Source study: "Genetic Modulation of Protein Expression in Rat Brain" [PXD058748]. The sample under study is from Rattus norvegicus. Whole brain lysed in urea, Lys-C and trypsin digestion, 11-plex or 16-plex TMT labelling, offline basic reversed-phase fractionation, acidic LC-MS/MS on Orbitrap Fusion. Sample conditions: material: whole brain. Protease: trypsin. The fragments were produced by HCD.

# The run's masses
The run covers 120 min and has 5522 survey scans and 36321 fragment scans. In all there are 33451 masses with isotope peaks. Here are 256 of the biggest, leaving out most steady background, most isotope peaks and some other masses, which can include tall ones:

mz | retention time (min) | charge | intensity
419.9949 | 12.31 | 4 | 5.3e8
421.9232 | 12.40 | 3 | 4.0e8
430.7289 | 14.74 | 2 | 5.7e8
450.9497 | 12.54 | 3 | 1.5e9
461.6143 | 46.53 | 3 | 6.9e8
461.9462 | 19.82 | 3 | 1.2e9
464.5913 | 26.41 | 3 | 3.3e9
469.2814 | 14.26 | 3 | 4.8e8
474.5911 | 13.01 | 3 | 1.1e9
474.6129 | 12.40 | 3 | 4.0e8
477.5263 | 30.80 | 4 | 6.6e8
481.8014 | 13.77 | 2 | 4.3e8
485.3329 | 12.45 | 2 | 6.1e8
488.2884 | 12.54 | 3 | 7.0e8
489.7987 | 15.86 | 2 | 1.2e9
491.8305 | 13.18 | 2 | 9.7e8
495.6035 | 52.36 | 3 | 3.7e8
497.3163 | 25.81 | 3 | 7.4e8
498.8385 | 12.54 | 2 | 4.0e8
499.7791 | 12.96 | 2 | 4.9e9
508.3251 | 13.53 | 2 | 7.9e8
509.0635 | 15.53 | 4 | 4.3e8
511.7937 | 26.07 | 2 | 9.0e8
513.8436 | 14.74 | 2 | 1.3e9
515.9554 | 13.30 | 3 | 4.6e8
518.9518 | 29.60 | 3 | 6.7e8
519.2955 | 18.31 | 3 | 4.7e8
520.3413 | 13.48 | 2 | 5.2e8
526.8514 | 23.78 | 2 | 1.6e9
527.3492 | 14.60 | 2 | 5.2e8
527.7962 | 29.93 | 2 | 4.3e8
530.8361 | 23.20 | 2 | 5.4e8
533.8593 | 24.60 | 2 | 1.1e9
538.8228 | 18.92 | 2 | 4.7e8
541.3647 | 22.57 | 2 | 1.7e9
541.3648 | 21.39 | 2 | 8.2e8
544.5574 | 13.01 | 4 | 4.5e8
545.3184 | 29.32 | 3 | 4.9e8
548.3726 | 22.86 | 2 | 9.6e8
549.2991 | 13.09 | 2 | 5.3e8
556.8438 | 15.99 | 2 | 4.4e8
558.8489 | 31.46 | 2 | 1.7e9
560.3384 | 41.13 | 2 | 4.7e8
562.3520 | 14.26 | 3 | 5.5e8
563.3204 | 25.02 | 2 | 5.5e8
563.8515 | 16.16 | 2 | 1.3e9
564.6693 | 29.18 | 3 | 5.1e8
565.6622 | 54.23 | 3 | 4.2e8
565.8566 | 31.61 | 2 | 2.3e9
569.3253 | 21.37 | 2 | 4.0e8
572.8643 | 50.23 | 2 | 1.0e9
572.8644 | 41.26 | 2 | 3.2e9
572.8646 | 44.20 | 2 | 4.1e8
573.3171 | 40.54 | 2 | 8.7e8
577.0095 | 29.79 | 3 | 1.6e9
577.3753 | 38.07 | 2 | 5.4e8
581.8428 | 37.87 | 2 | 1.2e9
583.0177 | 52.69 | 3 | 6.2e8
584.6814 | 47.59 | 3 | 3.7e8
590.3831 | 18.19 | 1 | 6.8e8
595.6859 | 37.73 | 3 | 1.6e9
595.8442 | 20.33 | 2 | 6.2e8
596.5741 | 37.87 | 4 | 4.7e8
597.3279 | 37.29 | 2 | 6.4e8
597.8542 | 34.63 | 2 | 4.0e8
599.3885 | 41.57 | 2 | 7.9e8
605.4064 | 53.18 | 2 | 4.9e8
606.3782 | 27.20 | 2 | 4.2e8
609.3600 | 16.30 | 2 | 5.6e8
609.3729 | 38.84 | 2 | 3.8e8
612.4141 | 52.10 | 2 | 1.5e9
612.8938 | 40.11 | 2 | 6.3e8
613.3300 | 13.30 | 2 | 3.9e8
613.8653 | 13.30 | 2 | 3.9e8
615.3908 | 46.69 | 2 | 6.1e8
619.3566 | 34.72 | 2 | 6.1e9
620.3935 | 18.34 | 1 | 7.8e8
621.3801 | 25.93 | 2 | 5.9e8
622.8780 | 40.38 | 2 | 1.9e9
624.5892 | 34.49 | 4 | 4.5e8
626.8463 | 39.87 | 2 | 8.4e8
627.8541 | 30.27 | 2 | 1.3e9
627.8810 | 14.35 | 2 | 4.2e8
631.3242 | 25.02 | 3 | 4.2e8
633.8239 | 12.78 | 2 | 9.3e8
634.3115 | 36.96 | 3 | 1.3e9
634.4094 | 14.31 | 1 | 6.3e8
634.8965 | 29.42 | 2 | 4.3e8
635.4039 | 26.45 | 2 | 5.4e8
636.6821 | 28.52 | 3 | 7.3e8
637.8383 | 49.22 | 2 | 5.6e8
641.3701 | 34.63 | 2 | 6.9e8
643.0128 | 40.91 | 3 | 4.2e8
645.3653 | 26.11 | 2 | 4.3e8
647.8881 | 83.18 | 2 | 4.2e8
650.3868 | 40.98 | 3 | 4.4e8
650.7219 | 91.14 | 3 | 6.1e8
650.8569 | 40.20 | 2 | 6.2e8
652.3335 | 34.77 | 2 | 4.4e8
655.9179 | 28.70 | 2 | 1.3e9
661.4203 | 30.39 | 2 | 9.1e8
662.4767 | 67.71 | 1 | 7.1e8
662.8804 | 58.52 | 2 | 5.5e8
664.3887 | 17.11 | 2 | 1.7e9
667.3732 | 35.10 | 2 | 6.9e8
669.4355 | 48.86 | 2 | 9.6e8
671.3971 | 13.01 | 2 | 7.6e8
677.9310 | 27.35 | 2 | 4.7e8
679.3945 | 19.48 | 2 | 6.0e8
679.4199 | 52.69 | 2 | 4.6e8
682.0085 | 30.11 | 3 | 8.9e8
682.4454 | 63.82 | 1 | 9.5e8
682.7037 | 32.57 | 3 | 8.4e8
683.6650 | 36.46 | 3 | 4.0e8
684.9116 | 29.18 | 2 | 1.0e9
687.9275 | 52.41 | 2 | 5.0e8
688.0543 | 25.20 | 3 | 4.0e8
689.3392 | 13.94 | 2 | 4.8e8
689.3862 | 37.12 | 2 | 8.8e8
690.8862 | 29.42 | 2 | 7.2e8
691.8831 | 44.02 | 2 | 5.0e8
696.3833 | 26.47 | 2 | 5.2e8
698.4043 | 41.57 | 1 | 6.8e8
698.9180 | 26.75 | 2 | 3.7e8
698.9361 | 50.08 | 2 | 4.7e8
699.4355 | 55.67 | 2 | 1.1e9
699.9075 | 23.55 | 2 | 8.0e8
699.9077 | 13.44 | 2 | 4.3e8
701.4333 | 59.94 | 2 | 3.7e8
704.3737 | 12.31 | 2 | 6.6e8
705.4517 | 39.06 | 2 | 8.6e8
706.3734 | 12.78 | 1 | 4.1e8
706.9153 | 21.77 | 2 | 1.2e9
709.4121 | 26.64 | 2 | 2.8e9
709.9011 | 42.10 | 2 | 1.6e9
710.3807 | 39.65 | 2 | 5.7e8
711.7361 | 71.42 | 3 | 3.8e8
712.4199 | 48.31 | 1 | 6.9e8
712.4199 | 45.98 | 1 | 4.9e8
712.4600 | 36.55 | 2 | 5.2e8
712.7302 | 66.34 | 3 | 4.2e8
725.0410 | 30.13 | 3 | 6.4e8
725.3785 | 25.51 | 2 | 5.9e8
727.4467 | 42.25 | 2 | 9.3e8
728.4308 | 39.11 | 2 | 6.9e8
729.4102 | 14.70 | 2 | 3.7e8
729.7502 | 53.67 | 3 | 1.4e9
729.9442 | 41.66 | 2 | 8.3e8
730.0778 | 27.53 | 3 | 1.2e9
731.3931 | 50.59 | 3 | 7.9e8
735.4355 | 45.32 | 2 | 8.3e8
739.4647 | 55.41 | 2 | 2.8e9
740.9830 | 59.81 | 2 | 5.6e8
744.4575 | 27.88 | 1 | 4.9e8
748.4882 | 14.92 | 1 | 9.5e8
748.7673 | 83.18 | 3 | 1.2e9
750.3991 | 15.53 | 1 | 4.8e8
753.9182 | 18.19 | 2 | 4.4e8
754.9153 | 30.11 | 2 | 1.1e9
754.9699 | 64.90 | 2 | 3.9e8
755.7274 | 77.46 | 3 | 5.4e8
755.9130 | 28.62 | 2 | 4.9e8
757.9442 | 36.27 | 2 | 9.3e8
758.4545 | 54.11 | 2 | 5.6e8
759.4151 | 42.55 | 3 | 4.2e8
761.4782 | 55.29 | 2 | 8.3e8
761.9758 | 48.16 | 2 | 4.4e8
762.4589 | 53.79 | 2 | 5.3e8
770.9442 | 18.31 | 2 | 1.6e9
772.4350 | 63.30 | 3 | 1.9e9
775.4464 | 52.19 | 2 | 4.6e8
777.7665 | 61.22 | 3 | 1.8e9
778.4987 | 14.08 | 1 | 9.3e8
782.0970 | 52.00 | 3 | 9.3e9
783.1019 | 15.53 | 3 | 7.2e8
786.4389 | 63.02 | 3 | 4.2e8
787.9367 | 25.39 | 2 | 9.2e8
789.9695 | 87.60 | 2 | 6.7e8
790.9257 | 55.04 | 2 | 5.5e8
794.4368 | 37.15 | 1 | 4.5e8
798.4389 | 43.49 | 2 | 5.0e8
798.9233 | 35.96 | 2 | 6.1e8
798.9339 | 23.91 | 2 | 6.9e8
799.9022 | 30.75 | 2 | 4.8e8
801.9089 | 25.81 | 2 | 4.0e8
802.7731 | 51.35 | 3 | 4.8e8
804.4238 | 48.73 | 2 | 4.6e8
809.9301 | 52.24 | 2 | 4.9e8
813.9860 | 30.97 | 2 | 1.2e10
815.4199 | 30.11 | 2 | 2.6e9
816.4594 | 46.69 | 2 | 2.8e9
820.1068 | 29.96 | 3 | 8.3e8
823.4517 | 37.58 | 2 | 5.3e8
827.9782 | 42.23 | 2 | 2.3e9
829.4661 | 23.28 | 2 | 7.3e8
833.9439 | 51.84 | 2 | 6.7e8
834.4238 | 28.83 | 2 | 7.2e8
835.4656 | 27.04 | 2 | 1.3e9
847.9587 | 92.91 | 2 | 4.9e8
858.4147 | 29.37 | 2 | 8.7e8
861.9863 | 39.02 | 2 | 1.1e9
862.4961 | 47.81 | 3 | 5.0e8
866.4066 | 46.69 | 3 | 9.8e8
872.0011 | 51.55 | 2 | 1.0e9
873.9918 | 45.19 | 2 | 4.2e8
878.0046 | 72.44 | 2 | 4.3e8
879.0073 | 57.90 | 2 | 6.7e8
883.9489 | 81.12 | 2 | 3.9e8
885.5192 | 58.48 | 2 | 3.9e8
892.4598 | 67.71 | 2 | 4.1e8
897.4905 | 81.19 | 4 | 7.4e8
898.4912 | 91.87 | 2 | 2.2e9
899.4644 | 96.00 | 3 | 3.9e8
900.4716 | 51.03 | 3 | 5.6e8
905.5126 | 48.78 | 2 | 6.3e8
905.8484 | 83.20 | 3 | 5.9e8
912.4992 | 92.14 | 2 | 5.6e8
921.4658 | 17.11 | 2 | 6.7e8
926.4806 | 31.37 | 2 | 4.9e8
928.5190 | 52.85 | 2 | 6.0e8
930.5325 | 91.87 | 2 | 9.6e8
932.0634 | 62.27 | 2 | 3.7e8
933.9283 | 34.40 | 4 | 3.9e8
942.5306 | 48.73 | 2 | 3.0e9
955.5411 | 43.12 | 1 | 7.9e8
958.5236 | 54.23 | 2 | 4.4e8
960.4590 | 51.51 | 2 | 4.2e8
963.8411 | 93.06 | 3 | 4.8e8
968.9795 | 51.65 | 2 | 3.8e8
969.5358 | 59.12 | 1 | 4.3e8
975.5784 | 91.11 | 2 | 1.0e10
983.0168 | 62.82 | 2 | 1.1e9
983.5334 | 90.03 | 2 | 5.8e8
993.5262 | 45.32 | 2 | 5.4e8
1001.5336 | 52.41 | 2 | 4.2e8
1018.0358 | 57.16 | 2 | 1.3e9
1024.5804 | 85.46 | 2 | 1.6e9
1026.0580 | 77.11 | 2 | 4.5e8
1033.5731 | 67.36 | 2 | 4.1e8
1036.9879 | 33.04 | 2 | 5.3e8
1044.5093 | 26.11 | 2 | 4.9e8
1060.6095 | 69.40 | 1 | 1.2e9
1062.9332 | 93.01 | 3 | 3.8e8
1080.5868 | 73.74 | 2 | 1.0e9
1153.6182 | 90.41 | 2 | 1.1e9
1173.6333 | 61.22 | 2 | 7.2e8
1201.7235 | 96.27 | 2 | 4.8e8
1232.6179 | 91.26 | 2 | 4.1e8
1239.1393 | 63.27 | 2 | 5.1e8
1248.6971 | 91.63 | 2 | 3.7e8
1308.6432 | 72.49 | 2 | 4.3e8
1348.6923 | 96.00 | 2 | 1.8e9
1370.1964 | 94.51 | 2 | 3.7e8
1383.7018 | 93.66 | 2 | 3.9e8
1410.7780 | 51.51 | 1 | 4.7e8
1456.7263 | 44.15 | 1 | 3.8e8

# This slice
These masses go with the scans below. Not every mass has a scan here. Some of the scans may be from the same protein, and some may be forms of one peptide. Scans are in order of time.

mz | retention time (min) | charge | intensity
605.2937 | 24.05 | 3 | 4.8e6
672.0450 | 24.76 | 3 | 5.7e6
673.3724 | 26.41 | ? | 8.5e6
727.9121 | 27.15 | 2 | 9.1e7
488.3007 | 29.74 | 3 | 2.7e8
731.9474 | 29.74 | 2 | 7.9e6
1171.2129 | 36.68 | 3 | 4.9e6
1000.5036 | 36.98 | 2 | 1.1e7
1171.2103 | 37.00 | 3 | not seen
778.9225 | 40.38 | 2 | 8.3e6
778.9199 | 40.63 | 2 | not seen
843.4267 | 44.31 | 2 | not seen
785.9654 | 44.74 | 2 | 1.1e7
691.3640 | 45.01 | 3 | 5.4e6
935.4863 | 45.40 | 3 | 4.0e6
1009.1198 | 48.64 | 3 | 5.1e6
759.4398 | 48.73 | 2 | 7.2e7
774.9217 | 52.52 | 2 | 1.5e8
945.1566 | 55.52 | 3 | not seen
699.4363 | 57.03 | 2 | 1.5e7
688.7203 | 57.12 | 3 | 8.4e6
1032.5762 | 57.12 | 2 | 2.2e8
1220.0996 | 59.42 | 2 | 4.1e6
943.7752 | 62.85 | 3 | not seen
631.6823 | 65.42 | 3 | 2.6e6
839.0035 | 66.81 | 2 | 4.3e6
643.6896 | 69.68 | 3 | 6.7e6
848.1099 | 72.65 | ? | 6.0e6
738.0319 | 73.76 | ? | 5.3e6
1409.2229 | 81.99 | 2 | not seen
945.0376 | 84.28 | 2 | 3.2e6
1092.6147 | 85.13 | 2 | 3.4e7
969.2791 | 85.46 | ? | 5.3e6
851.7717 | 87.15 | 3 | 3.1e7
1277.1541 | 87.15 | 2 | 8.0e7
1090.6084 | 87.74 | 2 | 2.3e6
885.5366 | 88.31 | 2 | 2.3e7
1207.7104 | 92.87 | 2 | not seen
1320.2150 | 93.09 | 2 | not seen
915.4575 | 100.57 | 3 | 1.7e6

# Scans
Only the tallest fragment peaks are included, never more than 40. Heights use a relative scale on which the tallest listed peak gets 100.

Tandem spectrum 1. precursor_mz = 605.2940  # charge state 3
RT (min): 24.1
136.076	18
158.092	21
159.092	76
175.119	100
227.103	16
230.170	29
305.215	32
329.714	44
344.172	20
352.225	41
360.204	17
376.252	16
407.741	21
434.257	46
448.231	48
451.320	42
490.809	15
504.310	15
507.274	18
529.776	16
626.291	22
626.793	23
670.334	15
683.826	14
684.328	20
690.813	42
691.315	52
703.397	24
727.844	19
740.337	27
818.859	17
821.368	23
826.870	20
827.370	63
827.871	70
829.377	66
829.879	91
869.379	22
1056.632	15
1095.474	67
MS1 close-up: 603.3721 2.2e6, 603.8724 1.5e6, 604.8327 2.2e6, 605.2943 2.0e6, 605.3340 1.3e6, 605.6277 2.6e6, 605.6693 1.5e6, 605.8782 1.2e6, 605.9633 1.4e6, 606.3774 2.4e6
Peak identities: imm Y 136.076, y1-NH3 158.092, imm W 159.092, y1 175.119, tag ion 305.215, y2-NH3 344.172, b3^2 360.204, b1 434.257, y3 448.231, y9^2 626.291, y9^2 13C 626.793, b8^2 683.826, b8^2 13C 684.328, y10^2 690.813, y10^2 13C 691.315, y5 740.337, y6 869.379, y8 1095.474
Candidate: [TMTpro]-EERPEEYESWR
Assignment confidence: 99%
Not ruled out: nothing close
Source protein: Elongin-A (Eloa, Q63187)

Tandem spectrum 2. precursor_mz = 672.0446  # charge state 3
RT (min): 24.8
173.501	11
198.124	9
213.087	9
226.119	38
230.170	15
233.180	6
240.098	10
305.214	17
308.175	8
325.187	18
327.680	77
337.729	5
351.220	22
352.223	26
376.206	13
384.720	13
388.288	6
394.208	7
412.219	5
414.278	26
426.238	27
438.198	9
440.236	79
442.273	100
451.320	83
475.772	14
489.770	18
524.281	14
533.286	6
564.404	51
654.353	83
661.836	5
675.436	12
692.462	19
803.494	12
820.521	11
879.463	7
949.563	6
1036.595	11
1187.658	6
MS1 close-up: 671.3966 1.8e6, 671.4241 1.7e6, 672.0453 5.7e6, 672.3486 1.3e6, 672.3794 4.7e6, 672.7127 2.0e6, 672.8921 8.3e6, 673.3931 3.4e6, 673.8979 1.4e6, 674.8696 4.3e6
Peak identities: int PQ-CO 198.124, int PD 213.087, int PQ 226.119, tag ion 305.214, int PQV 325.187, b3^2 327.680, b4^2 376.206, int PQVS 412.219, a1 414.278, int PDPQ 438.198, b5^2 440.236, b1 442.273, y1 451.320, b6^2 489.770, b7-H2O^2 524.281, b7^2 533.286, y2 564.404, b3 654.353, b9^2 661.836, y3-NH3 675.436, y3 692.462, y4-NH3 803.494, y4 820.521, b5 879.463, y5 949.563, y6 1036.595
Candidate: [TMTpro]-HPDPQVSEQQLK[TMTpro]
Assignment confidence: 99%
Not ruled out: nothing close
Source protein: Pro-interleukin-16 (Il16, A0A8I6AF93)

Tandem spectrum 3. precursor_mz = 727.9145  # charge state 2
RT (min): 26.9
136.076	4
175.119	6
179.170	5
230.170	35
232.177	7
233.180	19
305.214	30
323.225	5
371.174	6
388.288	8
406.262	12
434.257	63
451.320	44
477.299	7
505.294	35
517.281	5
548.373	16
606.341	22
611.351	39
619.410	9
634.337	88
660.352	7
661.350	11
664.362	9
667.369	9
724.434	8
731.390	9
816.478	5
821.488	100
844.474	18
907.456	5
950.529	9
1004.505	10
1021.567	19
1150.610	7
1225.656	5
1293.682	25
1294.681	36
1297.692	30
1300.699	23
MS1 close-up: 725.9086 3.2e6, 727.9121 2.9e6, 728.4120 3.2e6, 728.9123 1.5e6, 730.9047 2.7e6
Peak identities: tag ion 305.214, int PLC[Carbamidomethyl] 371.174, a1 406.262, b1 434.257, y1 451.320, a2 477.299, b2 505.294, a3 606.341, y2 611.351, b3 634.337, y3 724.434, b4 731.390, a5 816.478, y4 821.488, b5 844.474, y5 950.529, b6 1004.505, y6 1021.567
Candidate: [TMTpro]-EAEPLC[Carbamidomethyl]K[TMTpro]
Assignment confidence: 99%
Not ruled out: nothing close
Source protein: Kinesin light chain 1 (Klc1, P37285)

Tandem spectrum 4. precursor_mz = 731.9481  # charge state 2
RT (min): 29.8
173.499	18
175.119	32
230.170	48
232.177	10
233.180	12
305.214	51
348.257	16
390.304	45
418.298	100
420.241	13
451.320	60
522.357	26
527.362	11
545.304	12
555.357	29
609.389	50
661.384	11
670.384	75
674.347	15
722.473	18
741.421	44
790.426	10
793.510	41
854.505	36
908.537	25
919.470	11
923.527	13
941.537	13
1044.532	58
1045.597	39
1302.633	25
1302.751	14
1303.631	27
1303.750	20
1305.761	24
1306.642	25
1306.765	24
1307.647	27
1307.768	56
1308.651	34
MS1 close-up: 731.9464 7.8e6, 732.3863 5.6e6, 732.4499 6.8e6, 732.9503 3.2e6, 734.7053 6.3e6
Peak identities: tag ion 305.214, a1 390.304, b1 418.298, y1 451.320, y2 522.357, a2 527.362, b2 555.357, y3 609.389, b3 670.384, y4 722.473, b4 741.421, y5 793.510, b5 854.505, y6 908.537, b6-H2O 923.527, b6 941.537, y7 1045.597
Candidate: [TMTpro]-LHDALSAK[TMTpro]
Assignment confidence: 99%
Not ruled out: nothing close
Source protein: Fumarate hydratase, mitochondrial (Fh, P14408)

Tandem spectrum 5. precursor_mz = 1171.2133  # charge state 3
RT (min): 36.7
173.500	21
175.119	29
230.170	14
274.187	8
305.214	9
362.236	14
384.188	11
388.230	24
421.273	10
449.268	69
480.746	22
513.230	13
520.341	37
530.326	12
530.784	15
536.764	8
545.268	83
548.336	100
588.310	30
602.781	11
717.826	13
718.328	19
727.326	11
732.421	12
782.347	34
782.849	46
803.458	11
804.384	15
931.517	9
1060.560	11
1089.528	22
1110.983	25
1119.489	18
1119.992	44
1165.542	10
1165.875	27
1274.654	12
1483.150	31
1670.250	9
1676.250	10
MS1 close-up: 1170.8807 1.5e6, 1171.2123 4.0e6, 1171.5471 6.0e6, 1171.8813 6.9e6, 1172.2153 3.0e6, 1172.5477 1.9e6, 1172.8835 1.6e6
Peak identities: y1 175.119, y2 274.187, tag ion 305.214, b1 362.236, int PSAQ 384.188, y3 388.230, a2 421.273, b2 449.268, y8^2 480.746, int PSAQE 513.230, a3 520.341, b3-H2O 530.326, y9^2 545.268, b3 548.336, y5 588.310, y10^2 602.781, y12^2 717.826, y12^2 13C 718.328, b5 732.421, y13^2 782.347, y13^2 13C 782.849, b6 803.458, y7 804.384, b7 931.517, b8 1060.560, y9 1089.528, y20-NH3^2 1110.983, y20^2 1119.489, y20^2 13C 1119.992, precursor-NH3^3 1165.542, precursor-NH3^3 13C 1165.875, b10 1274.654
Candidate: [TMTpro]-GSVPSAQEVDQVSSSADETEDERSEAENVR
Assignment confidence: 99%
Not ruled out: nothing close
Source protein: BTB/POZ domain-containing protein 8 (Btbd8, D4A0X3)

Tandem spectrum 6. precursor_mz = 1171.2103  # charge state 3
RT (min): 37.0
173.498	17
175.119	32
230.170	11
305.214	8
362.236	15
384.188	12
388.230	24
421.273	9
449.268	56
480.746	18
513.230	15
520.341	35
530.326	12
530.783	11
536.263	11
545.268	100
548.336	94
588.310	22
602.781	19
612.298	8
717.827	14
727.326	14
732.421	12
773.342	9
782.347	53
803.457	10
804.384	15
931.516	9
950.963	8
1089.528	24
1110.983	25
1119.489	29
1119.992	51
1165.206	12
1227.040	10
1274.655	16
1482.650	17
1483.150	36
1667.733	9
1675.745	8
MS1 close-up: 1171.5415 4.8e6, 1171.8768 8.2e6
Same precursor as scan 5 and at about the same time. The peaks in common include scan 5's y7, y8^2, y9, y9^2, y10^2, y12^2, y13^2 and y20^2.
Peak identities: y1 175.119, tag ion 305.214, b1 362.236, int PSAQ 384.188, y3 388.230, a2 421.273, b2 449.268, y8^2 480.746, int PSAQE 513.230, a3 520.341, b3-H2O 530.326, y9-H2O^2 536.263, y9^2 545.268, b3 548.336, y5 588.310, y10^2 602.781, int PSAQEV 612.298, y12^2 717.827, b5 732.421, y13-H2O^2 773.342, y13^2 782.347, b6 803.457, y7 804.384, b7 931.516, y9 1089.528, y20-NH3^2 1110.983, y20^2 1119.489, y20^2 13C 1119.992, precursor-H2O^3 1165.206, b10 1274.655, y27^2 1482.650, y27^2 13C 1483.150
Candidate: [TMTpro]-GSVPSAQEVDQVSSSADETEDERSEAENVR
Assignment confidence: 99%
Not ruled out: nothing close
Source protein: BTB/POZ domain-containing protein 8 (Btbd8, D4A0X3)

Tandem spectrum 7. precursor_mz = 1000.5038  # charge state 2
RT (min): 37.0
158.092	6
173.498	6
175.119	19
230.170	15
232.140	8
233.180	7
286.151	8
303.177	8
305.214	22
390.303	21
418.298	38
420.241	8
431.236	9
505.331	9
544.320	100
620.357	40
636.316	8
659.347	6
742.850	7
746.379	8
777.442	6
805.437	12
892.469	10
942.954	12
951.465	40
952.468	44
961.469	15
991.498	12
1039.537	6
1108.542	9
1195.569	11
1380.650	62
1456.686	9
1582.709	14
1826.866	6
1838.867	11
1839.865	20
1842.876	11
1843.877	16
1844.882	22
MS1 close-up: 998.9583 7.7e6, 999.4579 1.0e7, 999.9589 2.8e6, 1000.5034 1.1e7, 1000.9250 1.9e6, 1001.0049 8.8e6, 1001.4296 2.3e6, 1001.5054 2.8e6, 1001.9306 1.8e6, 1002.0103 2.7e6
Peak identities: y1-NH3 158.092, y1 175.119, y2 232.140, y3-NH3 286.151, y3 303.177, tag ion 305.214, a1 390.303, b1 418.298, y4 431.236, b2 505.331, y5 544.320, b3 620.357, y6 659.347, y7 746.379, a5 777.442, b5 805.437, b6 892.469, y9 961.469, precursor-H2O^2 991.498, b7 1039.537, y10 1108.542, y11 1195.569, y13 1380.650, b11 1456.686, y15 1582.709
Candidate: [TMTpro]-LSDGQSFSQSDLQAGR
Assignment confidence: 99%
Not ruled out: nothing close
Source protein: Chondroitin sulfate proteoglycan 4 (Cspg4, Q00657)

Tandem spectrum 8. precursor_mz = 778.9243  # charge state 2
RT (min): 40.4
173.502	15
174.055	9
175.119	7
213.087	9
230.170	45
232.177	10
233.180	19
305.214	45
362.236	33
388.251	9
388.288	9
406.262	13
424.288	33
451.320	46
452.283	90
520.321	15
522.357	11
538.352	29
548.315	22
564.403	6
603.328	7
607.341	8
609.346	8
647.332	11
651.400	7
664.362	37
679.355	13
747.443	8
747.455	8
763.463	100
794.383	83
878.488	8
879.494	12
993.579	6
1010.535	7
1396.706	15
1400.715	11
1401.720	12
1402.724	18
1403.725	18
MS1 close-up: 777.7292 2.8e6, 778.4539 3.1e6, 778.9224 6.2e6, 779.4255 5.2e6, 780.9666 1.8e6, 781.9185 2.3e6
Peak identities: tag ion 305.214, b1 362.236, y1 451.320, a2 520.321, y2 538.352, b2 548.315, b3 679.355, y4 763.463, b4 794.383, y5 878.488
Candidate: [TMTpro]-GWMDPQSK[TMTpro]
Assignment confidence: 99%
Not ruled out: nothing close
Source protein: P2X purinoceptor 7 (P2rx7, Q64663)

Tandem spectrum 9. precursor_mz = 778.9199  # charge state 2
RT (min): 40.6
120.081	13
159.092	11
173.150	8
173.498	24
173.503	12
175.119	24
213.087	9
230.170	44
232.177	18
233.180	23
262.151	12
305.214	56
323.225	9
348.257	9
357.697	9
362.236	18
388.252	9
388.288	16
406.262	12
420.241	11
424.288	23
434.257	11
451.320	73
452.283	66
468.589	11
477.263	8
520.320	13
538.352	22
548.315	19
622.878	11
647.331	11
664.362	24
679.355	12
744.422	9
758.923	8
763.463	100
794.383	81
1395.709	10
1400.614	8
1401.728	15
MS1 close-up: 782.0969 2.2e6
Same precursor as scan 8 and at about the same time. Shared peaks include scan 8's b1, b2, b3, b4, y1, y2 and y4.
Peak identities: imm W 159.092, tag ion 305.214, b1 362.236, y1 451.320, a2 520.320, y2 538.352, b2 548.315, b3 679.355, y4 763.463, b4 794.383
Candidate: [TMTpro]-GWMDPQSK[TMTpro]
Assignment confidence: 99%
Not ruled out: nothing close
Source protein: P2X purinoceptor 7 (P2rx7, Q64663)

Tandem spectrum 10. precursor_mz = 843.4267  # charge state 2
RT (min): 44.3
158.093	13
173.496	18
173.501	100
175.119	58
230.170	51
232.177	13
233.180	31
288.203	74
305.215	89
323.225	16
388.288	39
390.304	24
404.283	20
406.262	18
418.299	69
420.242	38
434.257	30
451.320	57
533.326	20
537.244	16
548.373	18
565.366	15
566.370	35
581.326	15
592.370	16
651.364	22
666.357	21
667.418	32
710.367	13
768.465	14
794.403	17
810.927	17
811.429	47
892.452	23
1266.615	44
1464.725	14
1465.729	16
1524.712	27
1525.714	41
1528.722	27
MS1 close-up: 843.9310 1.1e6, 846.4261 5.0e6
Peak identities: y1-NH3 158.093, y1 175.119, tag ion 305.215, b1 420.242, b2 533.326, y6 666.357, b4 794.403, y8 892.452, y11 1266.615
Candidate: [TMTpro]-DLC[Carbamidomethyl]TPETGVSFR
Assignment confidence: 90%
Not ruled out: nothing close
Source protein: Proto-oncogene tyrosine-protein kinase receptor Ret (Ret, G3V9H8)

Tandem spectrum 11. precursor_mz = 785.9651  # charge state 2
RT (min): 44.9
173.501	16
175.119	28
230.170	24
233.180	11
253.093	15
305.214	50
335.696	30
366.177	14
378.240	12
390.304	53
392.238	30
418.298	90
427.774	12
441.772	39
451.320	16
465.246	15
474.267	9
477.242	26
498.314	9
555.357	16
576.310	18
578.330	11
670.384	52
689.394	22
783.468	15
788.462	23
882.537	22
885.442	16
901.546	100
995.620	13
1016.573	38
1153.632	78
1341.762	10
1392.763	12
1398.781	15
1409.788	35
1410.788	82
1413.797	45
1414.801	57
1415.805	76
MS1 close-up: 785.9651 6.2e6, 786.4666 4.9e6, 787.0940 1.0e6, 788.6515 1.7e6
Peak identities: y1 175.119, int HD 253.093, tag ion 305.214, int HDI 366.177, a1 390.304, b1 418.298, int HDIV 465.246, y5 477.242, b6^2 498.314, b2 555.357, y6 576.310, b3 670.384, y7 689.394, b4 783.468, y8 788.462, b5 882.537, y9 901.546, b6 995.620, y10 1016.573, y11 1153.632
Candidate: [TMTpro]-IHDIVLVGGSTR
Assignment confidence: 70%
Not ruled out: [TMTpro]-IHDLVLVGGSTR (30%)
I/L variants: identical fragment masses.
Source protein: Heat shock cognate 71 kDa protein (Hspa8, P63018) (or a close relative)

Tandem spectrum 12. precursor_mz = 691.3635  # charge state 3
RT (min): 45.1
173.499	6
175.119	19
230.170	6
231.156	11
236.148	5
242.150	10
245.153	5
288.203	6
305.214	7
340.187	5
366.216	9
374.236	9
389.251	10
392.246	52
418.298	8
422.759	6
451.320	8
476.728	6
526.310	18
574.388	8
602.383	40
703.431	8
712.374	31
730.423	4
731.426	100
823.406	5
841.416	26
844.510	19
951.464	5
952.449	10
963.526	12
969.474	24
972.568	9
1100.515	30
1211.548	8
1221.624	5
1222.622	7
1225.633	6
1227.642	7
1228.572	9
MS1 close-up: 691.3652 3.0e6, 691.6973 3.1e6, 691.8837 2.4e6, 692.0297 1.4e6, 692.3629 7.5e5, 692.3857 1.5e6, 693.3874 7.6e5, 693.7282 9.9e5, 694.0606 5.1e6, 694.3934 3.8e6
Peak identities: y1 175.119, int LQ 242.150, y2 288.203, tag ion 305.214, int PLE 340.187, y3 389.251, b1 392.246, y8-NH3^2 476.728, y4 526.310, a3 574.388, b3 602.383, a4 703.431, y6 712.374, b4 731.426, y7-H2O 823.406, y7 841.416, b5 844.510, y8-H2O 951.464, y8-NH3 952.449, y8 969.474, b6 972.568, y9 1100.515, y10-NH3 1211.548, y10 1228.572
Candidate: [TMTpro]-SPLELQMQEGEHTIR
Assignment confidence: 99%
Not ruled out: nothing close
Source protein: GRB2 associated regulator of MAPK1 subtype 1 (Garem1, A0A8I6AHF4)

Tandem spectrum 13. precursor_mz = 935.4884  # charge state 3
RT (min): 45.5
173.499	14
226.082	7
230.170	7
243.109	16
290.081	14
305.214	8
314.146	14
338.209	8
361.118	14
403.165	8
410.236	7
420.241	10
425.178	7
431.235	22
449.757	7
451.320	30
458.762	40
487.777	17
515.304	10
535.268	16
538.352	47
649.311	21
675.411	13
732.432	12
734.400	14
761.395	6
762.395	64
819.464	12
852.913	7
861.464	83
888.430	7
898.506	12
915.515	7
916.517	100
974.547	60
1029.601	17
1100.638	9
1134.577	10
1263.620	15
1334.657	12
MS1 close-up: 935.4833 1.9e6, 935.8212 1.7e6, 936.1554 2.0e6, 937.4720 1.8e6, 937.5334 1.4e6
Peak identities: int QN 243.109, int C[Carbamidomethyl]E 290.081, tag ion 305.214, int AQN 314.146, y3^2 338.209, int C[Carbamidomethyl]EA 361.118, int IC[Carbamidomethyl]E 403.165, y5^2 410.236, b1 420.241, y6-H2O^2 449.757, y1 451.320, y6^2 458.762, y7^2 515.304, b2 535.268, y2 538.352, b4 649.311, y3 675.411, y4 732.432, a5 734.400, b5 762.395, y5 819.464, b6 861.464, y6-H2O 898.506, y6 916.517, b7 974.547, y7 1029.601, y8 1100.638, b8 1134.577, b9 1263.620, b10 1334.657
Candidate: [TMTpro]-DDGGIVIC[Carbamidomethyl]EAQNQALPSGHSK[TMTpro]
Assignment confidence: 99%
Not ruled out: nothing close
Source protein: Cell adhesion molecule 4 (Cadm4, Q1WIM1)

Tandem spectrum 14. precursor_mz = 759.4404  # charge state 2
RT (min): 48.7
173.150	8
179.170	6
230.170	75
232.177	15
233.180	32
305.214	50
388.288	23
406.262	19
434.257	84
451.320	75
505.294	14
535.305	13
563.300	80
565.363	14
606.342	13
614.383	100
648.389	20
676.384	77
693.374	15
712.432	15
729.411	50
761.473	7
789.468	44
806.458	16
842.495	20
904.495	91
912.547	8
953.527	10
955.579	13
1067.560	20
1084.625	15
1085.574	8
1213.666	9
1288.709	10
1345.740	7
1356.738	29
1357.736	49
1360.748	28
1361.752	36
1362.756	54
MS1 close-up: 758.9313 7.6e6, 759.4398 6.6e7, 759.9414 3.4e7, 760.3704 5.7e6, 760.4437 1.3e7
Peak identities: tag ion 305.214, a1 406.262, b1 434.257, y1 451.320, b2 505.294, y2 565.363, b3 606.342, b4 693.374, y3 712.432, b5 806.458, y5 912.547, b6 953.527, b7 1067.560, y7 1084.625
Candidate: [TMTpro]-EATSLFNK[TMTpro]
Assignment confidence: 90%
Not ruled out: nothing close
Source protein: Testis development-related protein (Tdrp, Q498E2)

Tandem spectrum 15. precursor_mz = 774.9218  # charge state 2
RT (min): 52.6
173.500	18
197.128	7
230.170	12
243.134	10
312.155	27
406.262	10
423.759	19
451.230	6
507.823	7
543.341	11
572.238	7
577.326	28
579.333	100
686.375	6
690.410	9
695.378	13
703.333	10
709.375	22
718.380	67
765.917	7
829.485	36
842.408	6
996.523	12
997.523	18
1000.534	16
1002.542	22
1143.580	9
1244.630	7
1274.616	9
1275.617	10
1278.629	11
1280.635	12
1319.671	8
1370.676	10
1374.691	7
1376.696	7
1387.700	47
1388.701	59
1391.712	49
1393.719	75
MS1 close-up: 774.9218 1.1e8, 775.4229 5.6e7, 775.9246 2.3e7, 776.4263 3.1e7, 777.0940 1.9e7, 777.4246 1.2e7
Peak identities: y2-H2O 243.134, int PVD 312.155, b1 406.262, b5^2 423.759, int PVDME 572.238, b3 577.326, b8^2 579.333, b4 690.410, y6 703.333, b10^2 709.375, precursor-H2O^2 765.917, b5-NH3 829.485, y7-NH3 842.408, y10 1143.580
Candidate: [TMTpro]-TGNIRPVDMEI
Assignment confidence: 99%
Not ruled out: nothing close
Source protein: Growth arrest-specific protein 7 (Gas7, O55148)

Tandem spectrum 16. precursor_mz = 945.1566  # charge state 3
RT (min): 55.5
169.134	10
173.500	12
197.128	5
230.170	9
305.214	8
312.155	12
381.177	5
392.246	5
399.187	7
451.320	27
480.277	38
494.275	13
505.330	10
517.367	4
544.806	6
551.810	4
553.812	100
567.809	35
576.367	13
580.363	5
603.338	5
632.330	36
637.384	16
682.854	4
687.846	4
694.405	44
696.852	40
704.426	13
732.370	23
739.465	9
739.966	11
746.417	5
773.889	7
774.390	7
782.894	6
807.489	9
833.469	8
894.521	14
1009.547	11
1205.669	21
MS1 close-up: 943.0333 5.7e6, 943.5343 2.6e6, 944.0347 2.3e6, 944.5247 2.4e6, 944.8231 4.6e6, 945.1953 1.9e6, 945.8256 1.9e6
Peak identities: tag ion 305.214, int PVD 312.155, b1 392.246, int EATP 399.187, y1 451.320, b2 505.330, b3 576.367, y2 580.363, y9^2 603.338, y3 637.384, y4 694.405, b4 704.426, y5 807.489, b5 833.469, y6 894.521, y7 1009.547, y9 1205.669
Candidate: [TMTpro]-SLAQEM[Oxidation]AFEEATPVDSLGGEK[TMTpro]
Assignment confidence: 99%
Not ruled out: nothing close
Source protein: Dickkopf-related protein 3 (Q9ES33)

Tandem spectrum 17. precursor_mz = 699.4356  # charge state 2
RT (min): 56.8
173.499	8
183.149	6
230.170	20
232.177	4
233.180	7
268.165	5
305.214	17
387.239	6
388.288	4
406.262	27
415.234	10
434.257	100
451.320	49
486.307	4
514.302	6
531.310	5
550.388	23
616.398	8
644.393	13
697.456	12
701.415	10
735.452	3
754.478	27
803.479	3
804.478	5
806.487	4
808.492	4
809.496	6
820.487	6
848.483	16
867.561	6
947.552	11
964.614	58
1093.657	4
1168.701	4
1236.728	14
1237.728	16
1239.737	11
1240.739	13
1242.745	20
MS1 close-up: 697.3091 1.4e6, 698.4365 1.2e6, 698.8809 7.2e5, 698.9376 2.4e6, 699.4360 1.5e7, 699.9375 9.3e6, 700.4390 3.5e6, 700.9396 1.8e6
Peak identities: int PLG 268.165, tag ion 305.214, a1 406.262, int PLGF 415.234, b1 434.257, y1 451.320, int PLGFV 514.302, b2 531.310, y2 550.388, a3 616.398, b3 644.393, y3 697.456, b4 701.415, y4 754.478, a5 820.487, b5 848.483, y5 867.561, b6 947.552, y6 964.614
Candidate: [TMTpro]-EPLGFVK[TMTpro]
Assignment confidence: 99%
Not ruled out: nothing close
Source protein: Synaptophysin (Syp, P07825)

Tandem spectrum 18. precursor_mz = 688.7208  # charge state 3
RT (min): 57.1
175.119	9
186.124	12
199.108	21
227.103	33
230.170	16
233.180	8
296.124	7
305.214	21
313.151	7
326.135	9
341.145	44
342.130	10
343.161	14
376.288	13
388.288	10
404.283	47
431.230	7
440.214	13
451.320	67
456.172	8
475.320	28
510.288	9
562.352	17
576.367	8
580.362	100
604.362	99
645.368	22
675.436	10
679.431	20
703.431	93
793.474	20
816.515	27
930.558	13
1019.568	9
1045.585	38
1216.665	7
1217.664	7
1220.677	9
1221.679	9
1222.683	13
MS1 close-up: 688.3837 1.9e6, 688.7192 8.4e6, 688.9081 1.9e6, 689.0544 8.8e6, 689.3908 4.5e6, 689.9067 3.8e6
Peak identities: int PE-CO 199.108, int PE 227.103, tag ion 305.214, int PEN 341.145, int DPE 342.130, int LND 343.161, a1 376.288, b1 404.283, int LNDP 440.214, y1 451.320, int NDPE 456.172, b2 475.320, y6^2 510.288, y2-H2O 562.352, a3 576.367, y2 580.362, b3 604.362, a4 675.436, y3 679.431, b4 703.431, y4 793.474, b5 816.515, b6 930.558, y6 1019.568, b7 1045.585
Candidate: [TMTpro]-VAEVLNDPENVEK[TMTpro]
Assignment confidence: 99%
Not ruled out: nothing close
Source protein: Kinesin light chain 1 (Klc1, P37285)

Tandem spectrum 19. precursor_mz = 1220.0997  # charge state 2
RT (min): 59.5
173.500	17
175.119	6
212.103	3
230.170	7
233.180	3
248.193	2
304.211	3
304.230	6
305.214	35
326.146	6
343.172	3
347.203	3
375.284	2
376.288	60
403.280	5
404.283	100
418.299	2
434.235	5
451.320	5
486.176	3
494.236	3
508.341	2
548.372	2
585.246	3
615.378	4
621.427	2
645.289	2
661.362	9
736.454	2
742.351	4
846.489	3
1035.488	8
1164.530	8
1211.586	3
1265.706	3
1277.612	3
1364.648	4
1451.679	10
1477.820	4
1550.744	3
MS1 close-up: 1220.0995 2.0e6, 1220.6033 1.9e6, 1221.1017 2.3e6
Peak identities: y1 175.119, int PN 212.103, tag ion 305.214, int PNN 326.146, y3 347.203, a1 376.288, b1 404.283, y4 434.235, int PNNC[Carbamidomethyl] 486.176, int PNNC[Carbamidomethyl]V 585.246, b3 615.378, y6 661.362, y9 1035.488, y10 1164.530, precursor-NH3^2 1211.586, y11 1277.612, y12 1364.648, y13 1451.679, y14 1550.744
Candidate: [TMTpro]-VPNNC[Carbamidomethyl]VSSIENMENISTAR
Assignment confidence: 99%
Not ruled out: nothing close
Source protein: RUN domain-containing protein 3A (Rundc3a, A6HJI8)

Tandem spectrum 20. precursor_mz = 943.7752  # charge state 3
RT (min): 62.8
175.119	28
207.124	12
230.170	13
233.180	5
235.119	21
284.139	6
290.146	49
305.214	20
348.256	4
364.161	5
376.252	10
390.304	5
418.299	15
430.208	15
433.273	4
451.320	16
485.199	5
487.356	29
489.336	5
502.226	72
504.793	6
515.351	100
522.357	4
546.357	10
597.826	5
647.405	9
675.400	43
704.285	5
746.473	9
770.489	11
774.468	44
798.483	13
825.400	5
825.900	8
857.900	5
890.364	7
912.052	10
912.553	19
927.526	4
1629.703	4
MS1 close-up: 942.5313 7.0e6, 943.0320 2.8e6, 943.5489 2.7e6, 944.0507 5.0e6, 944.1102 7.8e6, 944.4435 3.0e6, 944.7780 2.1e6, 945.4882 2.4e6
Peak identities: y1 175.119, int PH-CO 207.124, int PH 235.119, y2 290.146, tag ion 305.214, int PHE 364.161, a1 390.304, b1 418.299, y4-NH3 485.199, y4 502.226, b6^2 504.793, b2 546.357, b8^2 597.826, a3 647.405, b3 675.400, y6 704.285, a4 746.473, b4 774.468, y7 890.364
Candidate: [TMTpro]-LQEVPHEGPM[Oxidation]C[Carbamidomethyl]DLLWSDPDDR
Assignment confidence: 99%
Not ruled out: nothing close
Source protein: Serine/threonine-protein phosphatase 2A catalytic subunit alpha isoform (Ppp2ca, P63331) (or a close relative)

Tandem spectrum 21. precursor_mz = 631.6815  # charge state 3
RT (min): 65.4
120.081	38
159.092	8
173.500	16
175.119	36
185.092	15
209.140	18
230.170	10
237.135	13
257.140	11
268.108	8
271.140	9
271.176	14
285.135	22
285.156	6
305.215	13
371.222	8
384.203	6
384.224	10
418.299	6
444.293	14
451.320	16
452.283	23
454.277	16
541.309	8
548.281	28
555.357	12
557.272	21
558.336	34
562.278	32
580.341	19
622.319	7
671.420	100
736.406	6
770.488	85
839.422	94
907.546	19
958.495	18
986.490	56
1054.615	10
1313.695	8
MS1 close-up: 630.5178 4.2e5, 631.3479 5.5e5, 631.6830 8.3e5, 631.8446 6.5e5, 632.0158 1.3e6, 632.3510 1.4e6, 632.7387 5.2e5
Peak identities: imm F 120.081, y1 175.119, int HV-CO 209.140, int HV 237.135, int FH-CO 257.140, int NGV 271.140, y2-NH3 271.176, int FH 285.135, int ING 285.156, tag ion 305.215, int FHV 384.203, int VING 384.224, y4 444.293, b1 452.283, y8^2 454.277, y5-NH3 541.309, y5 558.336, b7^2 562.278, b2 580.341, y6 671.420, y7 770.488, b5 839.422, y8 907.546, a6 958.495, b6 986.490, y9 1054.615, y12 1313.695
Candidate: [TMTpro]-FQSGDFHVINGVLR
Assignment confidence: 99%
Not ruled out: nothing close
Source protein: Exportin-2 (Cse1l, A0ABK0L107)

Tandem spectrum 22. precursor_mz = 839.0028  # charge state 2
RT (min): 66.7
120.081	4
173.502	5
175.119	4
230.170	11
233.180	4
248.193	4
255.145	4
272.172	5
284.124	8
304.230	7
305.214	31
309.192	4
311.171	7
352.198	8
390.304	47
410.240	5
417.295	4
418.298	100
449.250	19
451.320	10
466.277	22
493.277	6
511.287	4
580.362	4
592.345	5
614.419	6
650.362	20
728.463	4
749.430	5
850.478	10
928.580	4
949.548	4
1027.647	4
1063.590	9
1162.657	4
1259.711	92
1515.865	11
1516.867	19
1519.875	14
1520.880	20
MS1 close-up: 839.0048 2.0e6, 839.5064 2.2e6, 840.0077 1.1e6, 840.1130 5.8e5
Peak identities: y1 175.119, y2-NH3 255.145, y2 272.172, tag ion 305.214, int PVN 311.171, y3-NH3 352.198, a1 390.304, int PVNV 410.240, b1 418.298, y4-NH3 449.250, y4 466.277, int PVNVT 511.287, b3 614.419, y6 650.362, b4 728.463, y7 749.430, y8 850.478, b6 928.580, y9 949.548, b7 1027.647, y10 1063.590, y11 1162.657, y12 1259.711
Candidate: [TMTpro]-LPVNVTVPSPPPR
Assignment confidence: 99%
Not ruled out: nothing close
Source protein: GRB2 associated regulator of MAPK1 subtype 1 (Garem1, A0A8I6AHF4)

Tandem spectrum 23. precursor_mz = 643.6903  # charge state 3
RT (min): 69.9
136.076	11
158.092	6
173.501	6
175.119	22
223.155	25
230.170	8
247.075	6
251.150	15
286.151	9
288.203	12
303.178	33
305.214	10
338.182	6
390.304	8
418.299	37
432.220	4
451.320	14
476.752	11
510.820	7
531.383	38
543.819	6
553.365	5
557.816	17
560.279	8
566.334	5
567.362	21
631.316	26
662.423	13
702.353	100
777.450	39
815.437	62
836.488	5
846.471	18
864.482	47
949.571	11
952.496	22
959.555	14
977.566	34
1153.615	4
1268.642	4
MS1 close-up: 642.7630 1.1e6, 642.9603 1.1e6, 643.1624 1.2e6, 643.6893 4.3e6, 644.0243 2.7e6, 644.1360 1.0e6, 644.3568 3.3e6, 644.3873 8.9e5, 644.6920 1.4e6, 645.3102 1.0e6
Peak identities: y1-NH3 158.092, y1 175.119, int LH-CO 223.155, int MD 247.075, int LH 251.150, y2-NH3 286.151, y2 303.178, tag ion 305.214, int SLH 338.182, a1 390.304, b1 418.299, y3 432.220, y8^2 476.752, b2 531.383, b7^2 557.816, y4 560.279, y5 631.316, b3 662.423, y6 702.353, b4 777.450, y7 815.437, a5 836.488, b5-H2O 846.471, b5 864.482, a6 949.571, y8 952.496, b6-H2O 959.555, b6 977.566
Candidate: [TMTpro]-LIMDSLHIAAQEQR
Assignment confidence: 99%
Not ruled out: nothing close
Source protein: Mitofusin-2 (Mfn2, Q8R500)

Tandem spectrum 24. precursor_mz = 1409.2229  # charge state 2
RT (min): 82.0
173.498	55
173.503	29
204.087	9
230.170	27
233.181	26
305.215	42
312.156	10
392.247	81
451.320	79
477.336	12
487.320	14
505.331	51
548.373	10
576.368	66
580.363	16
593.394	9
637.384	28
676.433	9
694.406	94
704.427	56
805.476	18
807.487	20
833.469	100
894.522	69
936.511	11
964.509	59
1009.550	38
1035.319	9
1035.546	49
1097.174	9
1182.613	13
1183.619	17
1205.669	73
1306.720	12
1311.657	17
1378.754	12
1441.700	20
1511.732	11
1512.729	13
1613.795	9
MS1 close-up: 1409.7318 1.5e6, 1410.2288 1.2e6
Against scan 16, the neutral mass is about 16.02 Da lighter. Recurring here: scan 16's y1, y2, y3, y4, y5, y6, y7 and y9.
Peak identities: tag ion 305.215, int PVD 312.156, b1 392.247, y1 451.320, a2 477.336, b2-H2O 487.320, b2 505.331, a3 548.373, b3 576.368, y2 580.363, y3 637.384, a4 676.433, y4 694.406, b4 704.427, a5 805.476, y5 807.487, b5 833.469, y6 894.522, a6 936.511, b6 964.509, y7 1009.550, b7 1035.546, b8 1182.613, b8 13C 1183.619, y9 1205.669, y10 1306.720, b9 1311.657, b11 1511.732, b11 13C 1512.729
Candidate: [TMTpro]-SLAQEMAFEEATPVDSLGGEK[TMTpro]
Assignment confidence: 99%
Not ruled out: nothing close
Source protein: Dickkopf-related protein 3 (Q9ES33)

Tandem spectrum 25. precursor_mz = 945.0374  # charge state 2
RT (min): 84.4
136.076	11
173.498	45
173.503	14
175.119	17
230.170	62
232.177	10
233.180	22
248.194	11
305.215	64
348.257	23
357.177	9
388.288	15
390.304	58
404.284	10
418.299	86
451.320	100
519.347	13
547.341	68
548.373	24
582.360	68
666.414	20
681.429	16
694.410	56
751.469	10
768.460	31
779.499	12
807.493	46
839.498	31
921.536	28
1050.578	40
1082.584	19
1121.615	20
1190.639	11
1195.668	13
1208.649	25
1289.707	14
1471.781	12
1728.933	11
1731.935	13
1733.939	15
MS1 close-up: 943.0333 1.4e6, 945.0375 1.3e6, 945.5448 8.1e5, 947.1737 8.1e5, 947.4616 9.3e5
Peak identities: tag ion 305.215, int LNE 357.177, a1 390.304, b1 418.299, y1 451.320, a2 519.347, b2 547.341, y2 582.360, a3 666.414, y3 681.429, b3 694.410, y4 768.460, a4 779.499, b4 807.493, y5 839.498, b5 921.536, b6 1050.578, y7 1082.584, b7 1121.615, b8-H2O 1190.639, y8 1195.668, b8 1208.649, b9-H2O 1289.707, y10 1471.781
Candidate: [TMTpro]-IEFLNEASVMK[TMTpro]
Assignment confidence: 99%
Not ruled out: nothing close
Source protein: Insulin receptor (Insr, P15127) (or a close relative)

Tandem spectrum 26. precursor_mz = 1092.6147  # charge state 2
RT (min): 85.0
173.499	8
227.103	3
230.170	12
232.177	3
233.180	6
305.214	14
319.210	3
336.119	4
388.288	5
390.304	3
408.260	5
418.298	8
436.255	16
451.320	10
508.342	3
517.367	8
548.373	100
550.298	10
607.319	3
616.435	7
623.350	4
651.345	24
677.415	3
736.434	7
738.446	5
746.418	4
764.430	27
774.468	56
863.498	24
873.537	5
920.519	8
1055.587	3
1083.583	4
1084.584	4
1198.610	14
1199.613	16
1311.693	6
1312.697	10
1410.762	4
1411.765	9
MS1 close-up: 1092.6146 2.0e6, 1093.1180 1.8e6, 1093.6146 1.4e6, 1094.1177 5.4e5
Peak identities: int PE 227.103, tag ion 305.214, int GYD 336.119, a1 408.260, b1 436.255, y1 451.320, y2 548.373, b2 550.298, a3 623.350, b3 651.345, y3 677.415, a4 736.434, b4-H2O 746.418, b4 764.430, y4 774.468, b5 863.498, y5 873.537, b6 920.519, a7 1055.587, b7 1083.583, b7 13C 1084.584, b8 1198.610, b8 13C 1199.613, b9 1311.693, b10 1410.762
Candidate: [TMTpro]-MNTLVGYDLVPEPK[TMTpro]
Assignment confidence: 99%
Not ruled out: nothing close
Source protein: Cytochrome c oxidase subunit 5A, mitochondrial (Cox5a, P11240)

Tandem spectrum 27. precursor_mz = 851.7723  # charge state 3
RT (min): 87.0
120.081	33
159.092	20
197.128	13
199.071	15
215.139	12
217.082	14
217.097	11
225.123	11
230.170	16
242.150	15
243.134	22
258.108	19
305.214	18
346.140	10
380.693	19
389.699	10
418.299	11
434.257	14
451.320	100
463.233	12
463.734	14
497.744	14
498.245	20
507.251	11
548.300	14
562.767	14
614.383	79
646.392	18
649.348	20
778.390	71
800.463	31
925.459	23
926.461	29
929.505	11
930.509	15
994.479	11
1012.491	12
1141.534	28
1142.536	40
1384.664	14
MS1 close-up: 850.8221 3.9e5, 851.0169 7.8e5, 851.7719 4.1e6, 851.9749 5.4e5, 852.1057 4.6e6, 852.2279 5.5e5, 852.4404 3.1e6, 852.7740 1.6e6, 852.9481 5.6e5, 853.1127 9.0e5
Peak identities: imm F 120.081, imm W 159.092, int SE-H2O 199.071, int EL-CO 215.139, int SE 217.082, int EL-H2O 225.123, int LQ 242.150, int EL 243.134, int QE 258.108, tag ion 305.214, b1 434.257, y1 451.320, b2 548.300, y2 614.383, b3 649.348, b4 778.390, y3 800.463, b5 925.459, y4 929.505, b6-H2O 994.479, b6 1012.491, b7 1141.534, b7 13C 1142.536
Candidate: [TMTpro]-ENTEFSELELQEWYK[TMTpro]
Assignment confidence: 99%
Not ruled out: nothing close
Source protein: Neuron-specific calcium-binding protein hippocalcin (Hpca, P84076)

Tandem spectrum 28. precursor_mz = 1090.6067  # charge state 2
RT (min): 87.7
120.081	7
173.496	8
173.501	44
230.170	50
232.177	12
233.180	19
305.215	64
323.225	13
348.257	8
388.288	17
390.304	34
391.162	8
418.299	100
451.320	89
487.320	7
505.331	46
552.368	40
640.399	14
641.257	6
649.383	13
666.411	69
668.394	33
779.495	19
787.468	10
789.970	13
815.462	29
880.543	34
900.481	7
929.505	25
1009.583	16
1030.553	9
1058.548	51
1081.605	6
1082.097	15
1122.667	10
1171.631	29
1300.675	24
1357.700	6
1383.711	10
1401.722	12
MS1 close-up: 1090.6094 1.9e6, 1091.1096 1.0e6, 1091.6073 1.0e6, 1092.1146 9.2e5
Peak identities: imm F 120.081, tag ion 305.215, a1 390.304, int FNE 391.162, b1 418.299, y1 451.320, b2-H2O 487.320, b2 505.331, y2 552.368, a3 640.399, y3-NH3 649.383, y3 666.411, b3 668.394, y4 779.495, a4 787.468, b4 815.462, y5 880.543, b5 929.505, y6 1009.583, a6 1030.553, b6 1058.548, precursor-H2O^2 1081.605, precursor-NH3^2 1082.097, y7 1122.667, b7 1171.631, b8 1300.675, b9-H2O 1383.711, b9 1401.722
Candidate: [TMTpro]-LSYFNELETINTK[TMTpro]
Assignment confidence: 99%
Not ruled out: nothing close
Source protein: Conserved oligomeric Golgi complex subunit 3 (Cog3, A0ABK0LEZ8)

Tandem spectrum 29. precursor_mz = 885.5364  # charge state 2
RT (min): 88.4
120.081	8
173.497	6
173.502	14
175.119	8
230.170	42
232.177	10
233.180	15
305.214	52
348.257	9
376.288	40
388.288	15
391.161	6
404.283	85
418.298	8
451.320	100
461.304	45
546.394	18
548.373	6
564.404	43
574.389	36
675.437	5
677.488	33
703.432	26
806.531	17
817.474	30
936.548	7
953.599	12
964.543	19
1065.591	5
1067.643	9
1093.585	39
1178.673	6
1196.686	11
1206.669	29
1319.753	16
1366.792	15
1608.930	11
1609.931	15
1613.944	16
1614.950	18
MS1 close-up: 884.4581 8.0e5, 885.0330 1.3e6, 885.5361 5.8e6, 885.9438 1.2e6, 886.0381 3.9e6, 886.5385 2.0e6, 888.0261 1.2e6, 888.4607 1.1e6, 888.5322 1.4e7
Peak identities: imm F 120.081, tag ion 305.214, a1 376.288, int ENF 391.161, b1 404.283, y1 451.320, b2 461.304, a3 546.394, y2 564.404, b3 574.389, a4 675.437, y3 677.488, b4 703.432, y4 806.531, b5 817.474, a6 936.548, y5 953.599, b6 964.543, a7 1065.591, y6 1067.643, b7 1093.585, y7-H2O 1178.673, y7 1196.686, b8 1206.669, b9 1319.753, y9 1366.792
Candidate: [TMTpro]-VGIENFELLK[TMTpro]
Assignment confidence: 99%
Not ruled out: nothing close
Source protein: Ribosomal protein S6 kinase (Rps6ka5, D3ZY17)

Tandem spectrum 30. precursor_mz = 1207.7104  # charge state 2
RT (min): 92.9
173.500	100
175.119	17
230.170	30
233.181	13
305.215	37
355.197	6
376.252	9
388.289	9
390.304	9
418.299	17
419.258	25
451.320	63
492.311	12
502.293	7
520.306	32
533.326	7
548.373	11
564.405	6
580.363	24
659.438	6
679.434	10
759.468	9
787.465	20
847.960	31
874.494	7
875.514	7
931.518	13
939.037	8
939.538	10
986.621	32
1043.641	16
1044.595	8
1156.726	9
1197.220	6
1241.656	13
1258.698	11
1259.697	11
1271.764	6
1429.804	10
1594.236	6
Peak identities: tag ion 305.215, int PGLS 355.197, b1 419.258, y1 451.320, a2 492.311, b2-H2O 502.293, b2 520.306, y2 580.363, y3 679.434, a5 759.468, b5 787.465, b6 874.494, b7 931.518, y6 986.621, y7 1043.641, b8 1044.595, y8 1156.726, b10 1258.698, b10 13C 1259.697, y9 1271.764
Candidate: [TMTpro]-NTPGLSGLVDLGPPLVEK[TMTpro]
Assignment confidence: 99%
Not ruled out: nothing close
Source protein: Enhancer trap locus 4 (Etl4, A0A8I6GEH8)

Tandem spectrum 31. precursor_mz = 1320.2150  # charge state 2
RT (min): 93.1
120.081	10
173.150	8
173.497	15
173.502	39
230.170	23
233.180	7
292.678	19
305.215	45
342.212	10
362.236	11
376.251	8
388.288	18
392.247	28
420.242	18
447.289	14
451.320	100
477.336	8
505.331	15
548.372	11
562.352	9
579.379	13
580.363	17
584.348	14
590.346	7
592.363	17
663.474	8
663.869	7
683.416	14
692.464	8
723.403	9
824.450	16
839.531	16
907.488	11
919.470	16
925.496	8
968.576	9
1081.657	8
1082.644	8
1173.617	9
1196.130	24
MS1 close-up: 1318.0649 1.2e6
Peak identities: imm F 120.081, tag ion 305.215, b1 392.247, y1 451.320, a2 477.336, b2 505.331, y2-NH3 562.352, y2 579.379, b3 592.363, y3 692.464, b4 723.403, b5 824.450, y4 839.531, b6-H2O 907.488, b6 925.496, y5 968.576, y6 1081.657, b8 1173.617
Candidate: [TMTpro]-SISMTTFTQQEIEFLQK[TMTpro]
Assignment confidence: 99%
Not ruled out: nothing close
Source protein: Arf-GAP domain and FG repeat-containing protein 1 (Agfg1, Q4KLH5)

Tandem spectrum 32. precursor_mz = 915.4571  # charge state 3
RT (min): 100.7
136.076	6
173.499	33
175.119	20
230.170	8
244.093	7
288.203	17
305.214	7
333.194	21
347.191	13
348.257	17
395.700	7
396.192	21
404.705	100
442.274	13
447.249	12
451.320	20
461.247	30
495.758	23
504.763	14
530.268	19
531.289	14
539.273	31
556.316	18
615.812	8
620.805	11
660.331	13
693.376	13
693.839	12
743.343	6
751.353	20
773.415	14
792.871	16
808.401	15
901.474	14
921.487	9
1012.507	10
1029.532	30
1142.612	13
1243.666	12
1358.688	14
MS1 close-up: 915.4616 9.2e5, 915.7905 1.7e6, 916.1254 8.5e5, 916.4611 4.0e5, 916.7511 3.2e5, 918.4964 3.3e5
Peak identities: imm Y 136.076, y1 175.119, int QD 244.093, y2 288.203, tag ion 305.214, b3^2 347.191, b4-H2O^2 395.700, b4-NH3^2 396.192, b4^2 404.705, b1 442.274, b5^2 461.247, b6-H2O^2 495.758, b6^2 504.763, y4 531.289, b7-H2O^2 539.273, b2 556.316, b8-H2O^2 620.805, y5 660.331, b3 693.376, b9^2 693.839, b10^2 751.353, y6 773.415, b11-H2O^2 792.871, b4 808.401, y7 901.474, b5 921.487, y8-NH3 1012.507, y8 1029.532, y9 1142.612, y10 1243.666, y11 1358.688
Candidate: [TMTpro]-HNHDLSSYQDTIQQLENELR
Assignment confidence: 99%
Not ruled out: nothing close
Source protein: Neurofilament medium polypeptide (Nefm, P12839)

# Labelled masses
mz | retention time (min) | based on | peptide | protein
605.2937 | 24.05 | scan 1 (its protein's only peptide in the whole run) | [TMTpro]-EERPEEYESWR | Eloa (rests on one peptide)
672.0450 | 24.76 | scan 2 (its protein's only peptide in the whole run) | [TMTpro]-HPDPQVSEQQLK[TMTpro] | Il16 (rests on one peptide)
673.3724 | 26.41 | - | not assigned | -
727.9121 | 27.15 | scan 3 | [TMTpro]-EAEPLC[Carbamidomethyl]K[TMTpro] | Klc1
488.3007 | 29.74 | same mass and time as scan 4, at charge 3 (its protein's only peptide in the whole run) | [TMTpro]-LHDALSAK[TMTpro] | Fh (rests on one peptide)
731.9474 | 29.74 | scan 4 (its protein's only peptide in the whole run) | [TMTpro]-LHDALSAK[TMTpro] | Fh (rests on one peptide)
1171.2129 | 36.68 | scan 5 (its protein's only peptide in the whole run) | [TMTpro]-GSVPSAQEVDQVSSSADETEDERSEAENVR | Btbd8 (rests on one peptide)
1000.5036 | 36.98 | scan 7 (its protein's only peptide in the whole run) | [TMTpro]-LSDGQSFSQSDLQAGR | Cspg4 (rests on one peptide)
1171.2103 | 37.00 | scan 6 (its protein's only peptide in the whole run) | [TMTpro]-GSVPSAQEVDQVSSSADETEDERSEAENVR | Btbd8 (rests on one peptide)
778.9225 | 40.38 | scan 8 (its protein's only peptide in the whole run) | [TMTpro]-GWMDPQSK[TMTpro] | P2rx7 (rests on one peptide)
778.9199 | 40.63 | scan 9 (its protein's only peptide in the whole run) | [TMTpro]-GWMDPQSK[TMTpro] | P2rx7 (rests on one peptide)
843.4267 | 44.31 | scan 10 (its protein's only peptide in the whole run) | [TMTpro]-DLC[Carbamidomethyl]TPETGVSFR | Ret (rests on one peptide)
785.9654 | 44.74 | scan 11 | [TMTpro]-IHDIVLVGGSTR (I or L uncertain) | Hspa8 (or a close relative)
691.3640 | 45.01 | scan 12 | [TMTpro]-SPLELQMQEGEHTIR | Garem1
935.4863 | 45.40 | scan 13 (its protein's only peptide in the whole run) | [TMTpro]-DDGGIVIC[Carbamidomethyl]EAQNQALPSGHSK[TMTpro] | Cadm4 (rests on one peptide)
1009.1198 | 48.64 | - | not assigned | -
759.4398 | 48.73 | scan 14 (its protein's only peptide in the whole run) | [TMTpro]-EATSLFNK[TMTpro] | Tdrp (rests on one peptide)
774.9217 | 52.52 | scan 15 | [TMTpro]-TGNIRPVDMEI | Gas7
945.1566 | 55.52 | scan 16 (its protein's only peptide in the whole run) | [TMTpro]-SLAQEM[Oxidation]AFEEATPVDSLGGEK[TMTpro] | Dickkopf-related protein 3 (Q9ES33) (rests on one peptide)
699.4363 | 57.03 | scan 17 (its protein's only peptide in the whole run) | [TMTpro]-EPLGFVK[TMTpro] | Syp (rests on one peptide)
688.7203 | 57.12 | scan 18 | [TMTpro]-VAEVLNDPENVEK[TMTpro] | Klc1
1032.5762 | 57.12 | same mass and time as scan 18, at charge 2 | [TMTpro]-VAEVLNDPENVEK[TMTpro] | Klc1
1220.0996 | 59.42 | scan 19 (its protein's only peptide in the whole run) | [TMTpro]-VPNNC[Carbamidomethyl]VSSIENMENISTAR | Rundc3a (rests on one peptide)
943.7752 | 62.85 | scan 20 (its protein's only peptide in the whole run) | [TMTpro]-LQEVPHEGPM[Oxidation]C[Carbamidomethyl]DLLWSDPDDR | Ppp2ca (or a close relative) (rests on one peptide)
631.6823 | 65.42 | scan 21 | [TMTpro]-FQSGDFHVINGVLR | Cse1l
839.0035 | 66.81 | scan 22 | [TMTpro]-LPVNVTVPSPPPR | Garem1
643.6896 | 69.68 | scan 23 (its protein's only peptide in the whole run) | [TMTpro]-LIMDSLHIAAQEQR | Mfn2 (rests on one peptide)
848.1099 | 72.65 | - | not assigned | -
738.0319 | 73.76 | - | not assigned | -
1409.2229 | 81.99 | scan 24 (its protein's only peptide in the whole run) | [TMTpro]-SLAQEMAFEEATPVDSLGGEK[TMTpro] | Dickkopf-related protein 3 (Q9ES33) (rests on one peptide)
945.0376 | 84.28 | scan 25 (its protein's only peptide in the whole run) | [TMTpro]-IEFLNEASVMK[TMTpro] | Insr (or a close relative) (rests on one peptide)
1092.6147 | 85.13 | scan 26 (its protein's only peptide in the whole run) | [TMTpro]-MNTLVGYDLVPEPK[TMTpro] | Cox5a (rests on one peptide)
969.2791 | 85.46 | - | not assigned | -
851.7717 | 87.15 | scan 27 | [TMTpro]-ENTEFSELELQEWYK[TMTpro] | Hpca
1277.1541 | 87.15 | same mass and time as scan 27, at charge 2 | [TMTpro]-ENTEFSELELQEWYK[TMTpro] | Hpca
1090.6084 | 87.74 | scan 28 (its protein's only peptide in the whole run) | [TMTpro]-LSYFNELETINTK[TMTpro] | Cog3 (rests on one peptide)
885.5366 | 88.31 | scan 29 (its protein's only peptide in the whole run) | [TMTpro]-VGIENFELLK[TMTpro] | Rps6ka5 (rests on one peptide)
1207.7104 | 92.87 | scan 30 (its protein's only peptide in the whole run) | [TMTpro]-NTPGLSGLVDLGPPLVEK[TMTpro] | Etl4 (rests on one peptide)
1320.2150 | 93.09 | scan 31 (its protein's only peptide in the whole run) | [TMTpro]-SISMTTFTQQEIEFLQK[TMTpro] | Agfg1 (rests on one peptide)
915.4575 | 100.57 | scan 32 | [TMTpro]-HNHDLSSYQDTIQQLENELR | Nefm

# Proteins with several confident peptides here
- Scans 3 and 18: 2 peptides of Kinesin light chain 1 (Klc1, P37285). These scans cover residues 315-321 and 506-518 of its 560 residues.
- Scans 12 and 22: 2 peptides of GRB2 associated regulator of MAPK1 subtype 1 (Garem1, A0A8I6AHF4). These scans cover residues 223-237 and 245-257 of its 875 residues.